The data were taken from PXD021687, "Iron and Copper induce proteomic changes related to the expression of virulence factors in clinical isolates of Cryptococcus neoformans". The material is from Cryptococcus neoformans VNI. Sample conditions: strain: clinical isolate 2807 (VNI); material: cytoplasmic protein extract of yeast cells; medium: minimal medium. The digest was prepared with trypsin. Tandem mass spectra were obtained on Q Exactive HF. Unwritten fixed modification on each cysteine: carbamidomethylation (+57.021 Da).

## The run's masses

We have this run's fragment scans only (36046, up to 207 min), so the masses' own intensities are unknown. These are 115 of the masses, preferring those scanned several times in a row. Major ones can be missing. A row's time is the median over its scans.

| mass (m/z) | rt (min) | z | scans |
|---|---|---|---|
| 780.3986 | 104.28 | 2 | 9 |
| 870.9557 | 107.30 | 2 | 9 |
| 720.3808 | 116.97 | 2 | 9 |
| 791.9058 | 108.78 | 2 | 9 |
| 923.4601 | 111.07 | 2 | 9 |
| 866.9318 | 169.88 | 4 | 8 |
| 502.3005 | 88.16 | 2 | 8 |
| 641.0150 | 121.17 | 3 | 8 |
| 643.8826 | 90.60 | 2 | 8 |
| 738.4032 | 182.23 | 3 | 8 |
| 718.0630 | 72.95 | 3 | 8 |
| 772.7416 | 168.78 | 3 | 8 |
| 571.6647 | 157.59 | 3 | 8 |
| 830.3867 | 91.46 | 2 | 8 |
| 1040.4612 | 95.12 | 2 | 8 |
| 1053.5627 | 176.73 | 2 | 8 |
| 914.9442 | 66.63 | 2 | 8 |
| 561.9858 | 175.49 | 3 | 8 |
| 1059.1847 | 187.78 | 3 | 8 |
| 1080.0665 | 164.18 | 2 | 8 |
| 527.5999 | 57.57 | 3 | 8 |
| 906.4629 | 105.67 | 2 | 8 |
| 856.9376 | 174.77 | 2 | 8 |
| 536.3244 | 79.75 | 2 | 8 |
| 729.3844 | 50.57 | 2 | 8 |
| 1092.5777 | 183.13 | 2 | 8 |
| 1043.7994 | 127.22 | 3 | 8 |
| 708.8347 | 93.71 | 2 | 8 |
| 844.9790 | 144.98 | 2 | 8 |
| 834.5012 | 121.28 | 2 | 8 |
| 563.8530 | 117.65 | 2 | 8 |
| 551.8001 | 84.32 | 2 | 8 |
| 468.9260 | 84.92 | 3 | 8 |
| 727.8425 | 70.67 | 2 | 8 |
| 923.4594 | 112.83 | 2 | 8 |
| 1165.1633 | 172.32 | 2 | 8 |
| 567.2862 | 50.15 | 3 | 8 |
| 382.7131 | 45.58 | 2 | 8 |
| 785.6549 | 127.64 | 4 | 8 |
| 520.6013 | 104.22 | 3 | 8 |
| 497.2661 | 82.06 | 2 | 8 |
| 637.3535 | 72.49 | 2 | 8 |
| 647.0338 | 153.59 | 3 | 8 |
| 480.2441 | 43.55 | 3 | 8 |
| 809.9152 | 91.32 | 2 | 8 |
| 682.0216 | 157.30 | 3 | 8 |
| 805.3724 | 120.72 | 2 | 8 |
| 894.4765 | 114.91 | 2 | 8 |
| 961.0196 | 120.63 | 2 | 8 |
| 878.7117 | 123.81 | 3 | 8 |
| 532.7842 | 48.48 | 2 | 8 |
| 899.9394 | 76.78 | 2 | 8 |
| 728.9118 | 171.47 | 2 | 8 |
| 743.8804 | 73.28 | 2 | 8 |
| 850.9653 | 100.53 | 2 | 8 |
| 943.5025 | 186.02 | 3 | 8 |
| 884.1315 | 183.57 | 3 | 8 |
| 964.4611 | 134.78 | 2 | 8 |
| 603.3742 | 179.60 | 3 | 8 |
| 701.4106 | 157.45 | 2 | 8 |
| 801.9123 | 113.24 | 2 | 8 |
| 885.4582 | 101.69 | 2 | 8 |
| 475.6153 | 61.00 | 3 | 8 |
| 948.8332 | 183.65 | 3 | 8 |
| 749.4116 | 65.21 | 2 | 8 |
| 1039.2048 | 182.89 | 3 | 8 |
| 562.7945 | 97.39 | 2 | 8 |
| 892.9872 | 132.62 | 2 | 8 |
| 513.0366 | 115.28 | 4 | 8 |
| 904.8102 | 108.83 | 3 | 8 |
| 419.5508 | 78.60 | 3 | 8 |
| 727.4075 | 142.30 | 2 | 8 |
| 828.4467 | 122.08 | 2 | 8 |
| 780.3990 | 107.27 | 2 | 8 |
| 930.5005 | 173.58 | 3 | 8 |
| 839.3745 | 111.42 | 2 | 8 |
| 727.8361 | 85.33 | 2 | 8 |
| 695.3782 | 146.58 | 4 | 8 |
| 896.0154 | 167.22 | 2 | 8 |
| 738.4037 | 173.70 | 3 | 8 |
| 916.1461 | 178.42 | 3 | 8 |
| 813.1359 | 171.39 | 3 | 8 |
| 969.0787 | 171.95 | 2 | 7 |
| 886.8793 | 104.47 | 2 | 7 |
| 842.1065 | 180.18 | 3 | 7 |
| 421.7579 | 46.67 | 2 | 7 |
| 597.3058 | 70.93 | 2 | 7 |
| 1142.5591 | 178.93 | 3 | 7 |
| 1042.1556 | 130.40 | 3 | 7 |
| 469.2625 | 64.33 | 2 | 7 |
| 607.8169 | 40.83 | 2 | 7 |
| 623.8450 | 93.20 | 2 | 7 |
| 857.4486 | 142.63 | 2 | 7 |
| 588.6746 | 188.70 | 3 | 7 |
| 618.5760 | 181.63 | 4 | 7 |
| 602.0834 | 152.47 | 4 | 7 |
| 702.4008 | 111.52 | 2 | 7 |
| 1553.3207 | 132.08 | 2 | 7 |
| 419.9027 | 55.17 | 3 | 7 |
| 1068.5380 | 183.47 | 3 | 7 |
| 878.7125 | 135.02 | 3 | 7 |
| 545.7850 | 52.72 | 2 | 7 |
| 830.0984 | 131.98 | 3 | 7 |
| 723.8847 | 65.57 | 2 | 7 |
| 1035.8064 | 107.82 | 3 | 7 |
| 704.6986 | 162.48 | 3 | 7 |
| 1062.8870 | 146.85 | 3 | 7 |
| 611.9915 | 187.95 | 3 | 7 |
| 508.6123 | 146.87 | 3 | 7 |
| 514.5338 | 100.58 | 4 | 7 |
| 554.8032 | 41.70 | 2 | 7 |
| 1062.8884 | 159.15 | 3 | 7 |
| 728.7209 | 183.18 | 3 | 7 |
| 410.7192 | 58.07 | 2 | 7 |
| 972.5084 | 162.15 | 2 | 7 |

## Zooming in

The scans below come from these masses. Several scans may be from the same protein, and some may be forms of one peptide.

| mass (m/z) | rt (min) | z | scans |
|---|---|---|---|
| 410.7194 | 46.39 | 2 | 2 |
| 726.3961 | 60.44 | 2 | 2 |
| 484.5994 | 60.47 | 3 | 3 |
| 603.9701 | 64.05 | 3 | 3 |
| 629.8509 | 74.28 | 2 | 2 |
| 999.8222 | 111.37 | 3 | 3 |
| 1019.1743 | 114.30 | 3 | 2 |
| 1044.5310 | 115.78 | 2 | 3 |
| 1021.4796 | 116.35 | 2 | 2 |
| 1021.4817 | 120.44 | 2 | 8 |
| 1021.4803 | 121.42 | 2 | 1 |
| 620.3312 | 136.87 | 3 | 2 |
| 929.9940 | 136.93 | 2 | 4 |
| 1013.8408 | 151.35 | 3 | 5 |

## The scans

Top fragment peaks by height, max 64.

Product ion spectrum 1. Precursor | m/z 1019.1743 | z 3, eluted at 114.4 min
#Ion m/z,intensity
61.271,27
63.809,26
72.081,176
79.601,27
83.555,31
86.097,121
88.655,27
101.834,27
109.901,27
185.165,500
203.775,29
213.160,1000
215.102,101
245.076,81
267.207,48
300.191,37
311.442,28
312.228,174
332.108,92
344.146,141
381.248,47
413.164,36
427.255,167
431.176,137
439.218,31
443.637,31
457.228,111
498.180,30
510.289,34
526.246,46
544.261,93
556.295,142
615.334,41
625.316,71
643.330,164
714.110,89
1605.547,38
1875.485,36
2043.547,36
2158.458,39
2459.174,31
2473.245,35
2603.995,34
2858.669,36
Ranking:
1) LVVDESPSDDNSVAILHPNTM[+15.9949]EALGLFR (prob. 0.60)
2) none of these (prob. 0.40)
From: Transitional endoplasmic reticulum ATPase (CNAG_04851, J9VXL1), if the peptide is right
Fragment matches: 72.081 [imm(V)] | 86.097 [imm(L/I)] | 185.165 [a2] | 213.160 [b2] | 215.102 [internal VD] | 245.076 [internal DE] | 312.228 [b3] | 332.108 [internal DES] | 344.146 [internal VDE] | 427.255 [b4] | 431.176 [internal VDES] | 556.295 [b5] | 615.334 [a6] | 625.316 [b6-H2O] | 643.330 [b6]

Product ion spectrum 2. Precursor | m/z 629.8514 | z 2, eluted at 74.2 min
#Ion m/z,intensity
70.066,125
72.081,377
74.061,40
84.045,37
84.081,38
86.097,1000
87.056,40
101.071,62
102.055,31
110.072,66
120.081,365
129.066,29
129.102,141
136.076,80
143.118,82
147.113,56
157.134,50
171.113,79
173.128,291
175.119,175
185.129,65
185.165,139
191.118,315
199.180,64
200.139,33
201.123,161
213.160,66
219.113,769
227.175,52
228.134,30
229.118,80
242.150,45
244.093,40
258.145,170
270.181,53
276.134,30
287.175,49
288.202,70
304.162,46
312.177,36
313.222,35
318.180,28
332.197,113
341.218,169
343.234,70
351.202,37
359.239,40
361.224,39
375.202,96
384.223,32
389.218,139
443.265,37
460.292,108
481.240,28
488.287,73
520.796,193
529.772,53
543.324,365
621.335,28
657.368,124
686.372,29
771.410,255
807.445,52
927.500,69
Ranking:
1) FALGVNNPSALR (prob. 0.99)
From: Transitional endoplasmic reticulum ATPase (CNAG_04851, J9VXL1)
Fragment matches: 70.066 [imm(P)] | 72.081 [imm(V)] | 86.097 [imm(L/I)] | 87.056 [imm(N)] | 120.081 [imm(F)] | 143.118 [internal LG-CO] | 157.134 [internal AL-CO] | 171.113 [internal LG] | 175.119 [y1] | 185.129 [internal AL] | 191.118 [a2] | 219.113 [b2] | 242.150 [internal ALG] | 270.181 [internal LGV] | 288.202 [y2] | 332.197 [b3] | 341.218 [internal ALGV] | 359.239 [y3] | 361.224 [a4] | 384.223 [internal LGVN] | 389.218 [b4] | 460.292 [a5] | 488.287 [b5] | 520.796 [y10^2+] | 543.324 [y5] | 621.335 [precursor-NH3^2+] | 657.368 [y6] | 771.410 [y7] | 927.500 [y9]

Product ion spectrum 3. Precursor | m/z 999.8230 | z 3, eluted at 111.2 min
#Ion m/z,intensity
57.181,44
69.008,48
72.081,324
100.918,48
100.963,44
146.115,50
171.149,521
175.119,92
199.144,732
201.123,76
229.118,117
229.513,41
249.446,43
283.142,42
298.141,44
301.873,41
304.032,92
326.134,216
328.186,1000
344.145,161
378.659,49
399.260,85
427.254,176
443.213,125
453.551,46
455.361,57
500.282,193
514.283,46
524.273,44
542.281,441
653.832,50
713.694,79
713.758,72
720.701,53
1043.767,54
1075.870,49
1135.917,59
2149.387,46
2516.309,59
Ranking:
1) VVEVDPSPYCIVASETVIHTEGDPLDR (prob. 0.60)
2) none of these (prob. 0.40)
From: Transitional endoplasmic reticulum ATPase (CNAG_04851, J9VXL1), if the peptide is right
Fragment matches: 72.081 [imm(V)] | 171.149 [a2] | 175.119 [y1] | 199.144 [b2] | 201.123 [internal TV] | 229.118 [internal VE] | 326.134 [internal EVD-H2O] | 328.186 [b3] | 344.145 [internal EVD] | 399.260 [a4] | 427.254 [b4] | 443.213 [internal VEVD] | 500.282 [y4] | 514.283 [a5] | 524.273 [b5-H2O] | 542.281 [b5]

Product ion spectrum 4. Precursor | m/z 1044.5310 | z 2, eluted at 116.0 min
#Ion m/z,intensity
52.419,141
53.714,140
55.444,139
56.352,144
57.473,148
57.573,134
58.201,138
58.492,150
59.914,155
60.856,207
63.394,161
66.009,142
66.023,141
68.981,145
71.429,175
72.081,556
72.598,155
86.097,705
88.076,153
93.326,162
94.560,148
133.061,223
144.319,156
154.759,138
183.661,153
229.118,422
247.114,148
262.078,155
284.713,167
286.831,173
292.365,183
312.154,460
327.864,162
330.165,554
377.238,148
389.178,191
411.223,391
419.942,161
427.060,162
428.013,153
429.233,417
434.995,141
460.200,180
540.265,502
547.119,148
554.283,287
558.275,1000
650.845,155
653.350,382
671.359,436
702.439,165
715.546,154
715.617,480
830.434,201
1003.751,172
Ranking:
1) ETVVEIPTTTWNDIGGLDK (prob. 0.60)
2) none of these (prob. 0.40)
From: Transitional endoplasmic reticulum ATPase (CNAG_04851, J9VXL1), if the peptide is right
Fragment matches: 72.081 [imm(V)] | 86.097 [imm(L/I)] | 229.118 [internal VE] | 312.154 [b3-H2O] | 330.165 [b3] | 411.223 [b4-H2O] | 429.233 [b4] | 540.265 [b5-H2O] | 558.275 [b5] | 653.350 [b6-H2O] | 671.359 [b6]

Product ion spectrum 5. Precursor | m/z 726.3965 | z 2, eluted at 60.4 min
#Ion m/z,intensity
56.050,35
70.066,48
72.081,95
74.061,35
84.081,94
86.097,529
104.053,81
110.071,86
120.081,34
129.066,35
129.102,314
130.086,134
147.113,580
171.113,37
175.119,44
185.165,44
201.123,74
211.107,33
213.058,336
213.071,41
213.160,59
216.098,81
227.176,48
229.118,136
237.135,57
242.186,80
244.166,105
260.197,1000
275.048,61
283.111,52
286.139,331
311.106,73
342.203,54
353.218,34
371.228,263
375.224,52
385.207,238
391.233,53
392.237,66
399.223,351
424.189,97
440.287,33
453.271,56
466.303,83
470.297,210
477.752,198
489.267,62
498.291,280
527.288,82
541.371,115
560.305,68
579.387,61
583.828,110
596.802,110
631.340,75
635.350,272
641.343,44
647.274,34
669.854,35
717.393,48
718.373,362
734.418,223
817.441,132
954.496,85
Ranking:
1) LGDLVHVSAANDIK (prob. 0.99)
From: Transitional endoplasmic reticulum ATPase (CNAG_04851, J9VXL1)
Fragment matches: 72.081 [imm(V)] | 84.081 [imm(K-NH3)] | 86.097 [imm(L/I)] | 110.071 [imm(H)] | 129.102 [y1-H2O] | 130.086 [y1-NH3] | 147.113 [y1] | 171.113 [b2] | 185.165 [internal LV-CO] | 201.123 [internal DL-CO] | 213.160 [internal LV] | 229.118 [internal DL] | 237.135 [internal VH] | 242.186 [y2-H2O] | 260.197 [y2] | 286.139 [b3] | 371.228 [a4] | 375.224 [y3] | 385.207 [internal GDLV] | 399.223 [b4] | 470.297 [a5] | 477.752 [y9^2+] | 489.267 [y4] | 498.291 [b5] | 527.288 [y10^2+] | 560.305 [y5] | 583.828 [y11^2+] | 596.802 [b12^2+] | 631.340 [y6] | 635.350 [b6] | 641.343 [y12^2+] | 669.854 [y13^2+] | 717.393 [precursor-H2O^2+] | 718.373 [y7] | 734.418 [b7] | 817.441 [y8] | 954.496 [y9]

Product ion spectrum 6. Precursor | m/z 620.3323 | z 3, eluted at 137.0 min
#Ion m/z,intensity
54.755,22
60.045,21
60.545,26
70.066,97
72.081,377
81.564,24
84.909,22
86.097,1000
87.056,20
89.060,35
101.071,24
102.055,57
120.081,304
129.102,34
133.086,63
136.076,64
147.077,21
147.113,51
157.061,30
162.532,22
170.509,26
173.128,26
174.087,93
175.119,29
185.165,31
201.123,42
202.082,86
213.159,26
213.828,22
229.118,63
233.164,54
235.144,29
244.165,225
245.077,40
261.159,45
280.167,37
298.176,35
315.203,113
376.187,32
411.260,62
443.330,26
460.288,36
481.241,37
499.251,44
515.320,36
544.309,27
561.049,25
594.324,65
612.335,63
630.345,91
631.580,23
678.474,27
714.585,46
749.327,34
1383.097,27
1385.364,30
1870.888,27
Ranking:
1) NSPSIIFIDELDSIAPK (prob. 0.99)
From: Transitional endoplasmic reticulum ATPase (CNAG_04851, J9VXL1)
Fragment matches: 60.045 [imm(S)] | 70.066 [imm(P)] | 86.097 [imm(L/I)] | 87.056 [a1] | 102.055 [imm(E)] | 120.081 [imm(F)] | 129.102 [y1-H2O] | 147.113 [y1] | 173.128 [internal SI-CO] | 174.087 [a2] | 201.123 [internal SI] | 202.082 [b2] | 229.118 [internal ID] | 233.164 [internal IF-CO] | 244.165 [y2] | 245.077 [internal DE] | 261.159 [internal IF] | 298.176 [y3-NH3] | 315.203 [y3] | 376.187 [internal FID] | 411.260 [y4-NH3] | 481.241 [b5-H2O] | 499.251 [b5] | 515.320 [y5] | 594.324 [b6-H2O] | 612.335 [b6] | 630.345 [y6]

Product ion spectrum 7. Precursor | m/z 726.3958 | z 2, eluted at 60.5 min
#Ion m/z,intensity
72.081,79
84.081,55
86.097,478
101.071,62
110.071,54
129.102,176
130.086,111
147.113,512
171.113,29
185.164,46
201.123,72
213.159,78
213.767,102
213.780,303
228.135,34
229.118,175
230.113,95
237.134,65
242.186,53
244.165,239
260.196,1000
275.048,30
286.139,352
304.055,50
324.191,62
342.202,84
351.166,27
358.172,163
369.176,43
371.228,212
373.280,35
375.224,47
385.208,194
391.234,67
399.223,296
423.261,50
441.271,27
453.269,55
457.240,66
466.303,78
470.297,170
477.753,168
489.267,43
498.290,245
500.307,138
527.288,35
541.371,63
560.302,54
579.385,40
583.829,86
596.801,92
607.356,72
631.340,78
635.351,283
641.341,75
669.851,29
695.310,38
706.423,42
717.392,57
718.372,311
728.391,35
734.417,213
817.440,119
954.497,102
The same precursor as scan 5 and at about the same time. Recurring here: that scan's y7, y8, y9, y9^2+, y10^2+, y11^2+, y12^2+ and y13^2+.
Ranking:
1) LGDLVHVSAANDIK (prob. 0.99)
From: Transitional endoplasmic reticulum ATPase (CNAG_04851, J9VXL1)
Fragment matches: 72.081 [imm(V)] | 84.081 [imm(K-NH3)] | 86.097 [imm(L/I)] | 110.071 [imm(H)] | 129.102 [y1-H2O] | 130.086 [y1-NH3] | 147.113 [y1] | 171.113 [b2] | 185.164 [internal LV-CO] | 201.123 [internal DL-CO] | 213.159 [internal LV] | 229.118 [internal DL] | 230.113 [internal SAA] | 237.134 [internal VH] | 242.186 [y2-H2O] | 260.196 [y2] | 286.139 [b3] | 371.228 [a4] | 375.224 [y3] | 385.208 [internal GDLV] | 399.223 [b4] | 470.297 [a5] | 477.753 [y9^2+] | 489.267 [y4] | 498.290 [b5] | 527.288 [y10^2+] | 560.302 [y5] | 583.829 [y11^2+] | 596.801 [b12^2+] | 607.356 [a6] | 631.340 [y6] | 635.351 [b6] | 641.341 [y12^2+] | 669.851 [y13^2+] | 706.423 [a7] | 717.392 [precursor-H2O^2+] | 718.372 [y7] | 734.417 [b7] | 817.440 [y8] | 954.497 [y9]

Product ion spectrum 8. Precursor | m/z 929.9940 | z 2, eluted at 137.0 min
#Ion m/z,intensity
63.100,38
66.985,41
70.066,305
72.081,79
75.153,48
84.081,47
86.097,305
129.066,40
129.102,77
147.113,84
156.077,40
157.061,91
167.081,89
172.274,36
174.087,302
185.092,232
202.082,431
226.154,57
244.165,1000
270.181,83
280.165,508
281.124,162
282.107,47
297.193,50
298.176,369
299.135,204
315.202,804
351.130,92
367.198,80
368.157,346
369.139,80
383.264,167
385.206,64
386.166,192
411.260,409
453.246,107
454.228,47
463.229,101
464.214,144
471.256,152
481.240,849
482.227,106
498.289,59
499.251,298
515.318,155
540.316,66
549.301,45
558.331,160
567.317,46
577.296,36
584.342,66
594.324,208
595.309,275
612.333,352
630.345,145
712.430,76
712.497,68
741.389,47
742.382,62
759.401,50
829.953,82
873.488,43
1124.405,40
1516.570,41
The same neutral mass as scan 6, in a different charge state and at about the same time. The peaks in common include that scan's b2, b5, b6, y1, y2, y3, y5 and y6.
Ranking:
1) NSPSIIFIDELDSIAPK (prob. 0.99)
From: Transitional endoplasmic reticulum ATPase (CNAG_04851, J9VXL1)
Fragment matches: 70.066 [imm(P)] | 84.081 [imm(K-NH3)] | 86.097 [imm(L/I)] | 129.102 [y1-H2O] | 147.113 [y1] | 167.081 [internal SP-H2O] | 174.087 [a2] | 185.092 [internal SP] | 202.082 [b2] | 226.154 [y2-H2O] | 244.165 [y2] | 281.124 [b3-H2O] | 282.107 [b3-NH3] | 297.193 [y3-H2O] | 298.176 [y3-NH3] | 299.135 [b3] | 315.202 [y3] | 368.157 [b4-H2O] | 369.139 [b4-NH3] | 385.206 [internal SPSI] | 386.166 [b4] | 411.260 [y4-NH3] | 471.256 [a5] | 481.240 [b5-H2O] | 482.227 [b5-NH3] | 498.289 [y5-NH3] | 499.251 [b5] | 515.318 [y5] | 558.331 [internal PSIIF] | 584.342 [a6] | 594.324 [b6-H2O] | 595.309 [b6-NH3] | 612.333 [b6] | 630.345 [y6] | 741.389 [b7-H2O] | 742.382 [b7-NH3] | 759.401 [b7]

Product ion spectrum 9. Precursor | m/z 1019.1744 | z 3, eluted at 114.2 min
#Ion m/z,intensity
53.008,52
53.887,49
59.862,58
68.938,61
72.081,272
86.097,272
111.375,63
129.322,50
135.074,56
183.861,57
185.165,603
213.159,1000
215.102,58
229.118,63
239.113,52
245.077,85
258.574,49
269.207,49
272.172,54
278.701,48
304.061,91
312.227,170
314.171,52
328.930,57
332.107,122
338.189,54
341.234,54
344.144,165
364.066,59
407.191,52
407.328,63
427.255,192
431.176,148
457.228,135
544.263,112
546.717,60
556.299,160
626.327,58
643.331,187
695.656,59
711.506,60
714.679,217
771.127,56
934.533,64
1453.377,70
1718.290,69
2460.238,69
Ranking:
1) LVVDESPSDDNSVAILHPNTM[+15.9949]EALGLFR (prob. 0.60)
2) none of these (prob. 0.40)
From: Transitional endoplasmic reticulum ATPase (CNAG_04851, J9VXL1), if the peptide is right
Fragment matches: 72.081 [imm(V)] | 86.097 [imm(L/I)] | 185.165 [a2] | 213.159 [b2] | 215.102 [internal VD] | 245.077 [internal DE] | 312.227 [b3] | 314.171 [internal VVD] | 332.107 [internal DES] | 344.144 [internal VDE] | 427.255 [b4] | 431.176 [internal VDES] | 556.299 [b5] | 643.331 [b6]

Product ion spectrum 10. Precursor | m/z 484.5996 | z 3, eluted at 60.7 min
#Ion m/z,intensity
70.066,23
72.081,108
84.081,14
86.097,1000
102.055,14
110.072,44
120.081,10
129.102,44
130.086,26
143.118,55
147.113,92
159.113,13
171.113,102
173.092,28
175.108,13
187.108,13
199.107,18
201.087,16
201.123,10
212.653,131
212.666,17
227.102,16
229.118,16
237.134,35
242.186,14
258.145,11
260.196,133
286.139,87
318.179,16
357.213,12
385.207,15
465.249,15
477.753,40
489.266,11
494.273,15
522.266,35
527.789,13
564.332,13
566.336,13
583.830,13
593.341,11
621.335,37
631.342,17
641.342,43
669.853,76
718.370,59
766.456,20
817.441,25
The same neutral mass as scan 7, at another charge and at about the same time. Shared peaks include scan 7's y4, y6, y7, y8, y9^2+, y11^2+, y12^2+ and y13^2+.
Ranking:
1) LGDLVHVSAANDIK (prob. 0.99)
From: Transitional endoplasmic reticulum ATPase (CNAG_04851, J9VXL1)
Fragment matches: 72.081 [imm(V)] | 84.081 [imm(K-NH3)] | 86.097 [imm(L/I)] | 110.072 [imm(H)] | 129.102 [y1-H2O] | 130.086 [y1-NH3] | 143.118 [a2] | 147.113 [y1] | 159.113 [internal VS-CO] | 171.113 [b2] | 187.108 [internal VS] | 201.123 [internal DL-CO] | 229.118 [internal DL] | 237.134 [internal VH] | 242.186 [y2-H2O] | 258.145 [a3] | 260.196 [y2] | 286.139 [b3] | 318.179 [b6^2+] | 357.213 [y3-H2O] | 385.207 [internal GDLV] | 465.249 [internal DLVH] | 477.753 [y9^2+] | 489.266 [y4] | 583.830 [y11^2+] | 631.342 [y6] | 641.342 [y12^2+] | 669.853 [y13^2+] | 718.370 [y7] | 817.441 [y8]

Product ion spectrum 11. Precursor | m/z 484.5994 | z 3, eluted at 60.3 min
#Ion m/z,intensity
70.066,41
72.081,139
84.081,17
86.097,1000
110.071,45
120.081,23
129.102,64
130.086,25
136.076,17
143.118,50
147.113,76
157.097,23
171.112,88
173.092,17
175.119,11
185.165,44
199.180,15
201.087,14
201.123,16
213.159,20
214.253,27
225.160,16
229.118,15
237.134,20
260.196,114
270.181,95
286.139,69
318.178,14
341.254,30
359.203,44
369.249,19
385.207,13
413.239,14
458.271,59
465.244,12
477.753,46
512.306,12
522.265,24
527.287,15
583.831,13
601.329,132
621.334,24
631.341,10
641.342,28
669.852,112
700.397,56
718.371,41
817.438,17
Same precursor as scan 10 and at about the same time. Shared peaks include that scan's y2, y6, y7, y8, y9^2+, y11^2+, y12^2+ and y13^2+.
Ranking:
1) LGDLVHVSAANDIK (prob. 0.99)
From: Transitional endoplasmic reticulum ATPase (CNAG_04851, J9VXL1)
Fragment matches: 72.081 [imm(V)] | 84.081 [imm(K-NH3)] | 86.097 [imm(L/I)] | 110.071 [imm(H)] | 129.102 [y1-H2O] | 130.086 [y1-NH3] | 143.118 [a2] | 147.113 [y1] | 171.112 [b2] | 185.165 [internal LV-CO] | 201.123 [internal DL-CO] | 213.159 [internal LV] | 229.118 [internal DL] | 237.134 [internal VH] | 260.196 [y2] | 286.139 [b3] | 318.178 [b6^2+] | 385.207 [internal GDLV] | 465.244 [internal DLVH] | 477.753 [y9^2+] | 527.287 [y10^2+] | 583.831 [y11^2+] | 631.341 [y6] | 641.342 [y12^2+] | 669.852 [y13^2+] | 718.371 [y7] | 817.438 [y8]

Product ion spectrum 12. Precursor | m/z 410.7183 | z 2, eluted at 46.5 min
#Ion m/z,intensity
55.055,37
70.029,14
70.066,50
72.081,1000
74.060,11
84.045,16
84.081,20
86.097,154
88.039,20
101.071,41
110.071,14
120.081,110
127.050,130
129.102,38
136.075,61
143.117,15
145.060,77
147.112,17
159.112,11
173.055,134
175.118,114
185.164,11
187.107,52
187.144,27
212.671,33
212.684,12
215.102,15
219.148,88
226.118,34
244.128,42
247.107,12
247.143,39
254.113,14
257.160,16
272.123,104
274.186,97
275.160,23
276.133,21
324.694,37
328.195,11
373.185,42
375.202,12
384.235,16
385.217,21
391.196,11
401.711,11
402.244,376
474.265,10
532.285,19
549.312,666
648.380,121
Ranking:
1) GDVFQVR (prob. 0.99)
From: Transitional endoplasmic reticulum ATPase (CNAG_04851, J9VXL1)
Fragment matches: 72.081 [imm(V)] | 84.045 [imm(Q-NH3)] | 88.039 [imm(D)] | 101.071 [imm(Q)] | 120.081 [imm(F)] | 145.060 [a2] | 173.055 [b2] | 175.118 [y1] | 187.107 [internal DV-CO] | 215.102 [internal DV] | 219.148 [internal VF-CO] | 244.128 [a3] | 247.143 [internal VF] | 254.113 [b3-H2O] | 257.160 [y2-NH3] | 272.123 [b3] | 274.186 [y2] | 275.160 [y4^2+] | 276.133 [internal FQ] | 324.694 [y5^2+] | 375.202 [internal VFQ] | 384.235 [y3-H2O] | 385.217 [y3-NH3] | 401.711 [precursor-H2O^2+] | 402.244 [y3] | 532.285 [y4-NH3] | 549.312 [y4] | 648.380 [y5]

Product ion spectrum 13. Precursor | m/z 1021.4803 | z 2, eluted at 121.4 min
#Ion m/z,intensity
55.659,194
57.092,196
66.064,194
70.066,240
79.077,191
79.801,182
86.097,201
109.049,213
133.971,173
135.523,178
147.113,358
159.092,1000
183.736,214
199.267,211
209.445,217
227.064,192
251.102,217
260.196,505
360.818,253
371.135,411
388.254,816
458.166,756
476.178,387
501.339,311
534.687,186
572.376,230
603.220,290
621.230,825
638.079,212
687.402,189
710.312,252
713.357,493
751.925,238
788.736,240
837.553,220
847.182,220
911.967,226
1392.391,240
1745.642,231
Ranking:
1) M[+15.9949]AGESESNLRKAFEEAEK (prob. 0.55)
2) none of these (prob. 0.45)
From: Transitional endoplasmic reticulum ATPase (CNAG_04851, J9VXL1), if the peptide is right
Fragment matches: 86.097 [imm(L/I)] | 147.113 [y1] | 621.230 [b6]

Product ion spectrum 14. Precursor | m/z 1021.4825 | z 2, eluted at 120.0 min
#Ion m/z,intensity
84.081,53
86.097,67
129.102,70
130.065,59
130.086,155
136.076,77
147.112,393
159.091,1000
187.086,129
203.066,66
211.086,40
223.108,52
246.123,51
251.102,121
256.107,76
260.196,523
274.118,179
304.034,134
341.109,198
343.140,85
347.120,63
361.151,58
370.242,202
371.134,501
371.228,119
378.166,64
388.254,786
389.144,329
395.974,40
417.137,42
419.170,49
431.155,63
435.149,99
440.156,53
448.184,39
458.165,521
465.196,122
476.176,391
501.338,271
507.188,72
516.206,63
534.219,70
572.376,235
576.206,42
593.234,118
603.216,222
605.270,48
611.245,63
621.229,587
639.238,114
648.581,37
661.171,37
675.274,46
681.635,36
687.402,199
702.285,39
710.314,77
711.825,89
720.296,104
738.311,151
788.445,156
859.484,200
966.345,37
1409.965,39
Ranking: unidentified

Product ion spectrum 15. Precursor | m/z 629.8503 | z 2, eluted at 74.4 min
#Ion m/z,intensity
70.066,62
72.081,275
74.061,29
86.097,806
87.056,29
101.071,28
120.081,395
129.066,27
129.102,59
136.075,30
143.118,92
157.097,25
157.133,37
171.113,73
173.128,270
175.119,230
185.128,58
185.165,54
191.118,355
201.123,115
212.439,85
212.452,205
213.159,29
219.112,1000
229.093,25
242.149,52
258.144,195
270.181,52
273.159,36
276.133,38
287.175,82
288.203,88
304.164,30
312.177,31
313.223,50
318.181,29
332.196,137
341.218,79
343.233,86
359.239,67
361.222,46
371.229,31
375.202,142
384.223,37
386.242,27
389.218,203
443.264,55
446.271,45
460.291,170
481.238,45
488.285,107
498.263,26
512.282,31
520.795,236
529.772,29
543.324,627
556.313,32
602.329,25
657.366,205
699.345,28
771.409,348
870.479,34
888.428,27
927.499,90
Same precursor as scan 2 and at about the same time. Shared peaks include that scan's y1, y2, y3, y5, y6, y7, y9 and y10^2+.
Ranking:
1) FALGVNNPSALR (prob. 0.99)
From: Transitional endoplasmic reticulum ATPase (CNAG_04851, J9VXL1)
Fragment matches: 70.066 [imm(P)] | 72.081 [imm(V)] | 86.097 [imm(L/I)] | 87.056 [imm(N)] | 120.081 [imm(F)] | 129.102 [internal GV-CO] | 143.118 [internal LG-CO] | 157.097 [internal GV] | 157.133 [internal AL-CO] | 171.113 [internal LG] | 175.119 [y1] | 185.128 [internal AL] | 191.118 [a2] | 219.112 [b2] | 229.093 [internal NN] | 242.149 [internal ALG] | 270.181 [internal LGV] | 288.203 [y2] | 332.196 [b3] | 341.218 [internal ALGV] | 359.239 [y3] | 361.222 [a4] | 384.223 [internal LGVN] | 389.218 [b4] | 446.271 [y4] | 460.291 [a5] | 488.285 [b5] | 512.282 [y10-NH3^2+] | 520.795 [y10^2+] | 543.324 [y5] | 556.313 [y11^2+] | 602.329 [b6] | 657.366 [y6] | 699.345 [b7-NH3] | 771.409 [y7] | 870.479 [y8] | 927.499 [y9]

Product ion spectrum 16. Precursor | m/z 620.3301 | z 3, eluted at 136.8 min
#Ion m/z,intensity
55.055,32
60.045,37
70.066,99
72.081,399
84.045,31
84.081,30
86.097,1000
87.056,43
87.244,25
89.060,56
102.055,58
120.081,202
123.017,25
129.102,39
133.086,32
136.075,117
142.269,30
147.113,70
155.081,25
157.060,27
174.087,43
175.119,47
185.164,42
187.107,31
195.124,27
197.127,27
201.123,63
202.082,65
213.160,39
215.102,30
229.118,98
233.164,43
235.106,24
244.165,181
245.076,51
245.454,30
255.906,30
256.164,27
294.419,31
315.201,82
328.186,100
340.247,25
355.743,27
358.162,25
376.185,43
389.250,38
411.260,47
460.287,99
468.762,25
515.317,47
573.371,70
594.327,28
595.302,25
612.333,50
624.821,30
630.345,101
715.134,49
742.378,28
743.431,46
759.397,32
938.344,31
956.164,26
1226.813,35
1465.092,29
Same neutral mass as scan 8, at another charge and at about the same time. Shared peaks include that scan's b2, b6, b7, y1, y2, y3, y5 and y6.
Ranking:
1) NSPSIIFIDELDSIAPK (prob. 0.99)
From: Transitional endoplasmic reticulum ATPase (CNAG_04851, J9VXL1)
Fragment matches: 60.045 [imm(S)] | 70.066 [imm(P)] | 84.045 [imm(E-H2O)] | 84.081 [imm(K-NH3)] | 86.097 [imm(L/I)] | 87.056 [a1] | 102.055 [imm(E)] | 120.081 [imm(F)] | 129.102 [y1-H2O] | 147.113 [y1] | 174.087 [a2] | 201.123 [internal SI] | 202.082 [b2] | 229.118 [internal ID] | 244.165 [y2] | 245.076 [internal DE] | 315.201 [y3] | 358.162 [internal IDE] | 376.185 [internal FID] | 411.260 [y4-NH3] | 515.317 [y5] | 594.327 [b6-H2O] | 595.302 [b6-NH3] | 612.333 [b6] | 630.345 [y6] | 742.378 [b7-NH3] | 743.431 [y7] | 759.397 [b7]

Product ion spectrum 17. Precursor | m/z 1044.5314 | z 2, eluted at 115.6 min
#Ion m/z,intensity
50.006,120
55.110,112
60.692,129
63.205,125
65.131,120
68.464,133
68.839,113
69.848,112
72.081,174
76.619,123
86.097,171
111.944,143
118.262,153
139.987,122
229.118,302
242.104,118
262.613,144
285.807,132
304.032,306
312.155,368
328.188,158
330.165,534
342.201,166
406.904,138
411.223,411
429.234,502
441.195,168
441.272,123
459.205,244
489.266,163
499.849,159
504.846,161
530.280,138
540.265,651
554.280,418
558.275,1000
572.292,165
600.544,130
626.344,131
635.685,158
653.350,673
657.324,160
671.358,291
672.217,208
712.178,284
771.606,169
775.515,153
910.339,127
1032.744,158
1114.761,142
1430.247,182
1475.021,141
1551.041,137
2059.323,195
Ranking:
1) ETVVEIPTTTWNDIGGLDK (prob. 0.90)
From: Transitional endoplasmic reticulum ATPase (CNAG_04851, J9VXL1)
Fragment matches: 72.081 [imm(V)] | 86.097 [imm(L/I)] | 229.118 [internal VE] | 312.155 [b3-H2O] | 328.188 [internal VVE] | 330.165 [b3] | 342.201 [internal VEI] | 411.223 [b4-H2O] | 429.234 [b4] | 441.272 [internal VVEI] | 489.266 [y5] | 530.280 [a5] | 540.265 [b5-H2O] | 558.275 [b5] | 653.350 [b6-H2O] | 671.358 [b6]

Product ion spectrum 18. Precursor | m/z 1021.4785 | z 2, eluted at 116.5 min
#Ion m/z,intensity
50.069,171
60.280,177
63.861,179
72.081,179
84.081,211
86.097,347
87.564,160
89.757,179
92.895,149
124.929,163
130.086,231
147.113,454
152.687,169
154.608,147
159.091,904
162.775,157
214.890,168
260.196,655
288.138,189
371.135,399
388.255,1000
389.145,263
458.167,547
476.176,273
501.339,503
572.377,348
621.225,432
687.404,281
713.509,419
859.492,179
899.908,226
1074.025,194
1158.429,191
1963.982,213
Ranking:
1) M[+15.9949]AGESESNLRKAFEEAEK (prob. 0.60)
2) none of these (prob. 0.40)
From: Transitional endoplasmic reticulum ATPase (CNAG_04851, J9VXL1), if the peptide is right
Fragment matches: 84.081 [imm(K-NH3)] | 86.097 [imm(L/I)] | 130.086 [y1-NH3] | 147.113 [y1] | 621.225 [b6]

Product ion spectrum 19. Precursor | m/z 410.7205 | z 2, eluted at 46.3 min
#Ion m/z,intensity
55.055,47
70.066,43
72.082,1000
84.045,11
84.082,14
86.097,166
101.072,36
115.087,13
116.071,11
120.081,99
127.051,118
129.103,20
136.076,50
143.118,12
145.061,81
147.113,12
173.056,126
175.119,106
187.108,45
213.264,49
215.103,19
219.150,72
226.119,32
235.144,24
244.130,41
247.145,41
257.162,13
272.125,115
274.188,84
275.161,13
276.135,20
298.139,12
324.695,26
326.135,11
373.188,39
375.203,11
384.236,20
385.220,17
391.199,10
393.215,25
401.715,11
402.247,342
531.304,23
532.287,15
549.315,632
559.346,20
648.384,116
Same precursor as scan 12 and at about the same time. Shared peaks include that scan's b3, y1, y2, y3, y4, y4^2+, y5 and y5^2+.
Ranking:
1) GDVFQVR (prob. 0.99)
From: Transitional endoplasmic reticulum ATPase (CNAG_04851, J9VXL1)
Fragment matches: 72.082 [imm(V)] | 84.045 [imm(Q-NH3)] | 101.072 [imm(Q)] | 120.081 [imm(F)] | 145.061 [a2] | 173.056 [b2] | 175.119 [y1] | 187.108 [internal DV-CO] | 215.103 [internal DV] | 219.150 [internal VF-CO] | 244.130 [a3] | 247.145 [internal VF] | 257.162 [y2-NH3] | 272.125 [b3] | 274.188 [y2] | 275.161 [y4^2+] | 276.135 [internal FQ] | 324.695 [y5^2+] | 375.203 [internal VFQ] | 384.236 [y3-H2O] | 385.220 [y3-NH3] | 401.715 [precursor-H2O^2+] | 402.247 [y3] | 531.304 [y4-H2O] | 532.287 [y4-NH3] | 549.315 [y4] | 648.384 [y5]

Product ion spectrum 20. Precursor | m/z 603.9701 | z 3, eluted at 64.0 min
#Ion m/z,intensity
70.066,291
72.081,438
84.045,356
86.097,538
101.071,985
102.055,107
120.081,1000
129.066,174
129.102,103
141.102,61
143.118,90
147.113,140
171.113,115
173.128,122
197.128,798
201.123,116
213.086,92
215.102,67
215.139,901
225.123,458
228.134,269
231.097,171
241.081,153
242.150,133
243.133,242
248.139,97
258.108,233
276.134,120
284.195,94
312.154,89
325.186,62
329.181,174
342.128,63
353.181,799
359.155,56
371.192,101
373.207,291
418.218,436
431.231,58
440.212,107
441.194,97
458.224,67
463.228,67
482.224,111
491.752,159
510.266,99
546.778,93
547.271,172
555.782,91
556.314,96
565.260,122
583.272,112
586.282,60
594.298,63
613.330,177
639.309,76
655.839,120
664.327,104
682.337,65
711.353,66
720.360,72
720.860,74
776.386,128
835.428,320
Ranking:
1) ELQETVQFPVEHPEK (prob. 0.99)
From: Transitional endoplasmic reticulum ATPase (CNAG_04851, J9VXL1)
Fragment matches: 70.066 [imm(P)] | 72.081 [imm(V)] | 84.045 [imm(E-H2O)] | 86.097 [imm(L/I)] | 101.071 [imm(Q)] | 102.055 [a1] | 120.081 [imm(F)] | 129.102 [y1-H2O] | 147.113 [y1] | 173.128 [internal TV-CO] | 197.128 [internal PV] | 201.123 [internal TV] | 213.086 [internal ET-H2O] | 215.139 [a2] | 225.123 [b2-H2O] | 228.134 [internal VQ] | 231.097 [internal ET] | 242.150 [internal LQ] | 243.133 [b2] | 248.139 [internal QF-CO] | 258.108 [internal QE] | 276.134 [internal QF] | 329.181 [internal TVQ] | 353.181 [b3-H2O] | 359.155 [internal QET] | 371.192 [b3] | 373.207 [y3] | 418.218 [y7^2+] | 458.224 [internal QETV] | 463.228 [internal PVEH] | 482.224 [b4-H2O] | 491.752 [y8^2+] | 510.266 [y4] | 546.778 [y9-H2O^2+] | 547.271 [y9-NH3^2+] | 555.782 [y9^2+] | 583.272 [b5-H2O] | 639.309 [y5] | 655.839 [y11^2+] | 682.337 [b6-H2O] | 711.353 [y12-H2O^2+] | 720.360 [y12^2+] | 720.860 [y12^2+ M+1] | 835.428 [y7]

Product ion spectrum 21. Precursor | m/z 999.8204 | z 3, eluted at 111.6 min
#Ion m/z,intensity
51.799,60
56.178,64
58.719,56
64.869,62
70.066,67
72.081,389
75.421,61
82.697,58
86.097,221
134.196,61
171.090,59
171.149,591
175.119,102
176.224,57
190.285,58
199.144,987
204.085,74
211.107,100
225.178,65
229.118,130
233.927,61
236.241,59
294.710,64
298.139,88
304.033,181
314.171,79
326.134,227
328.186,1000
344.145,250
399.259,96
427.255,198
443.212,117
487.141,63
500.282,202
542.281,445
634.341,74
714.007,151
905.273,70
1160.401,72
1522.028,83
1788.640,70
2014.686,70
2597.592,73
Ranking:
1) VVEVDPSPYCIVASETVIHTEGDPLDR (prob. 0.60)
2) none of these (prob. 0.40)
From: Transitional endoplasmic reticulum ATPase (CNAG_04851, J9VXL1), if the peptide is right
Fragment matches: 70.066 [imm(P)] | 72.081 [imm(V)] | 86.097 [imm(L/I)] | 171.149 [a2] | 175.119 [y1] | 199.144 [b2] | 211.107 [internal VE-H2O] | 229.118 [internal VE] | 326.134 [internal EVD-H2O] | 328.186 [b3] | 344.145 [internal EVD] | 399.259 [a4] | 427.255 [b4] | 443.212 [internal VEVD] | 500.282 [y4] | 542.281 [b5]

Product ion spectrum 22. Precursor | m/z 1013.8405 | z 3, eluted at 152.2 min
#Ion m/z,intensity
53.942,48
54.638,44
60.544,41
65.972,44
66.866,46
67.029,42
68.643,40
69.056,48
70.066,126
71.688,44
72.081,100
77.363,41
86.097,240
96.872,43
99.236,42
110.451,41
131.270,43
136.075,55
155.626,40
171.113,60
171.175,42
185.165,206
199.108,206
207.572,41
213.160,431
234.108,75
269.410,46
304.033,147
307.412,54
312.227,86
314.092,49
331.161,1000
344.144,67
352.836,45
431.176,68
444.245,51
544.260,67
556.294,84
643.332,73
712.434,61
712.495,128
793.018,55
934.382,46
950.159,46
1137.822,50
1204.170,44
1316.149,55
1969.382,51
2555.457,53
Ranking:
1) LVVDESPSDDNSVAILHPNTMEALGLFR (prob. 0.60)
2) none of these (prob. 0.40)
From: Transitional endoplasmic reticulum ATPase (CNAG_04851, J9VXL1), if the peptide is right
Fragment matches: 70.066 [imm(P)] | 72.081 [imm(V)] | 86.097 [imm(L/I)] | 185.165 [a2] | 213.160 [b2] | 312.227 [b3] | 344.144 [internal VDE] | 431.176 [internal VDES] | 556.294 [b5] | 643.332 [b6]

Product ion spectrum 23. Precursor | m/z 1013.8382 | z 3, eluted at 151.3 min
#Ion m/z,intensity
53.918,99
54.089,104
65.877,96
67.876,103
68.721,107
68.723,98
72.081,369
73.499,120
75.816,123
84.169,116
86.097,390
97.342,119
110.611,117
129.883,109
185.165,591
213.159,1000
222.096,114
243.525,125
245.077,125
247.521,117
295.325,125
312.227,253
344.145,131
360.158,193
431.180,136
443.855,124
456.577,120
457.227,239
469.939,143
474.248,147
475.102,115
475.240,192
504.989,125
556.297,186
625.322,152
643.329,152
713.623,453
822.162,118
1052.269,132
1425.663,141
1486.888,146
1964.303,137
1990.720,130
Ranking:
1) LVVDESPSDDNSVAILHPNTMEALGLFR (prob. 0.60)
2) none of these (prob. 0.40)
From: Transitional endoplasmic reticulum ATPase (CNAG_04851, J9VXL1), if the peptide is right
Fragment matches: 72.081 [imm(V)] | 86.097 [imm(L/I)] | 185.165 [a2] | 213.159 [b2] | 312.227 [b3] | 344.145 [internal VDE] | 431.180 [internal VDES] | 556.297 [b5] | 625.322 [b6-H2O] | 643.329 [b6]

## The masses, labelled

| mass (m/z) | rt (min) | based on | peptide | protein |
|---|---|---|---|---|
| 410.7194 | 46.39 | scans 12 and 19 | GDVFQVR | Transitional endoplasmic reticulum ATPase (J9VXL1) |
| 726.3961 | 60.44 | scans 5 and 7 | LGDLVHVSAANDIK | Transitional endoplasmic reticulum ATPase (J9VXL1) |
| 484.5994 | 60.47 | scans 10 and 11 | LGDLVHVSAANDIK | Transitional endoplasmic reticulum ATPase (J9VXL1) |
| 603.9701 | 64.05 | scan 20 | ELQETVQFPVEHPEK | Transitional endoplasmic reticulum ATPase (J9VXL1) |
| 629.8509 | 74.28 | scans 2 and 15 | FALGVNNPSALR | Transitional endoplasmic reticulum ATPase (J9VXL1) |
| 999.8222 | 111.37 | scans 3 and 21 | VVEVDPSPYCIVASETVIHTEGDPLDR (uncertain) | Transitional endoplasmic reticulum ATPase (J9VXL1), if the peptide is right |
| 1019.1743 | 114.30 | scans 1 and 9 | LVVDESPSDDNSVAILHPNTM[+15.9949]EALGLFR (uncertain) | Transitional endoplasmic reticulum ATPase (J9VXL1), if the peptide is right |
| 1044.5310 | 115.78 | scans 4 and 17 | ETVVEIPTTTWNDIGGLDK | Transitional endoplasmic reticulum ATPase (J9VXL1) |
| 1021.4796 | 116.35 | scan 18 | M[+15.9949]AGESESNLRKAFEEAEK (uncertain) | Transitional endoplasmic reticulum ATPase (J9VXL1), if the peptide is right |
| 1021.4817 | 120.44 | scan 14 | unknown | - |
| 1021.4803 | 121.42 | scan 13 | M[+15.9949]AGESESNLRKAFEEAEK (uncertain) | Transitional endoplasmic reticulum ATPase (J9VXL1), if the peptide is right |
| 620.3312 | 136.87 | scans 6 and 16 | NSPSIIFIDELDSIAPK | Transitional endoplasmic reticulum ATPase (J9VXL1) |
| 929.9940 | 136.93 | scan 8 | NSPSIIFIDELDSIAPK | Transitional endoplasmic reticulum ATPase (J9VXL1) |
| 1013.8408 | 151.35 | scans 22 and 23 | LVVDESPSDDNSVAILHPNTMEALGLFR (uncertain) | Transitional endoplasmic reticulum ATPase (J9VXL1), if the peptide is right |

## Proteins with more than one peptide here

- Scans 2, 5, 6, 7, 8, 10, 11, 12, 15, 16, 17, 19 and 20: 6 peptides of Transitional endoplasmic reticulum ATPase (CNAG_04851, J9VXL1). These scans cover residues 98-111, 151-157, 298-314, 456-486 and 490-504 of its 810 residues. Scans 1, 3, 4, 9, 13, 18, 21, 22 and 23 may belong here too.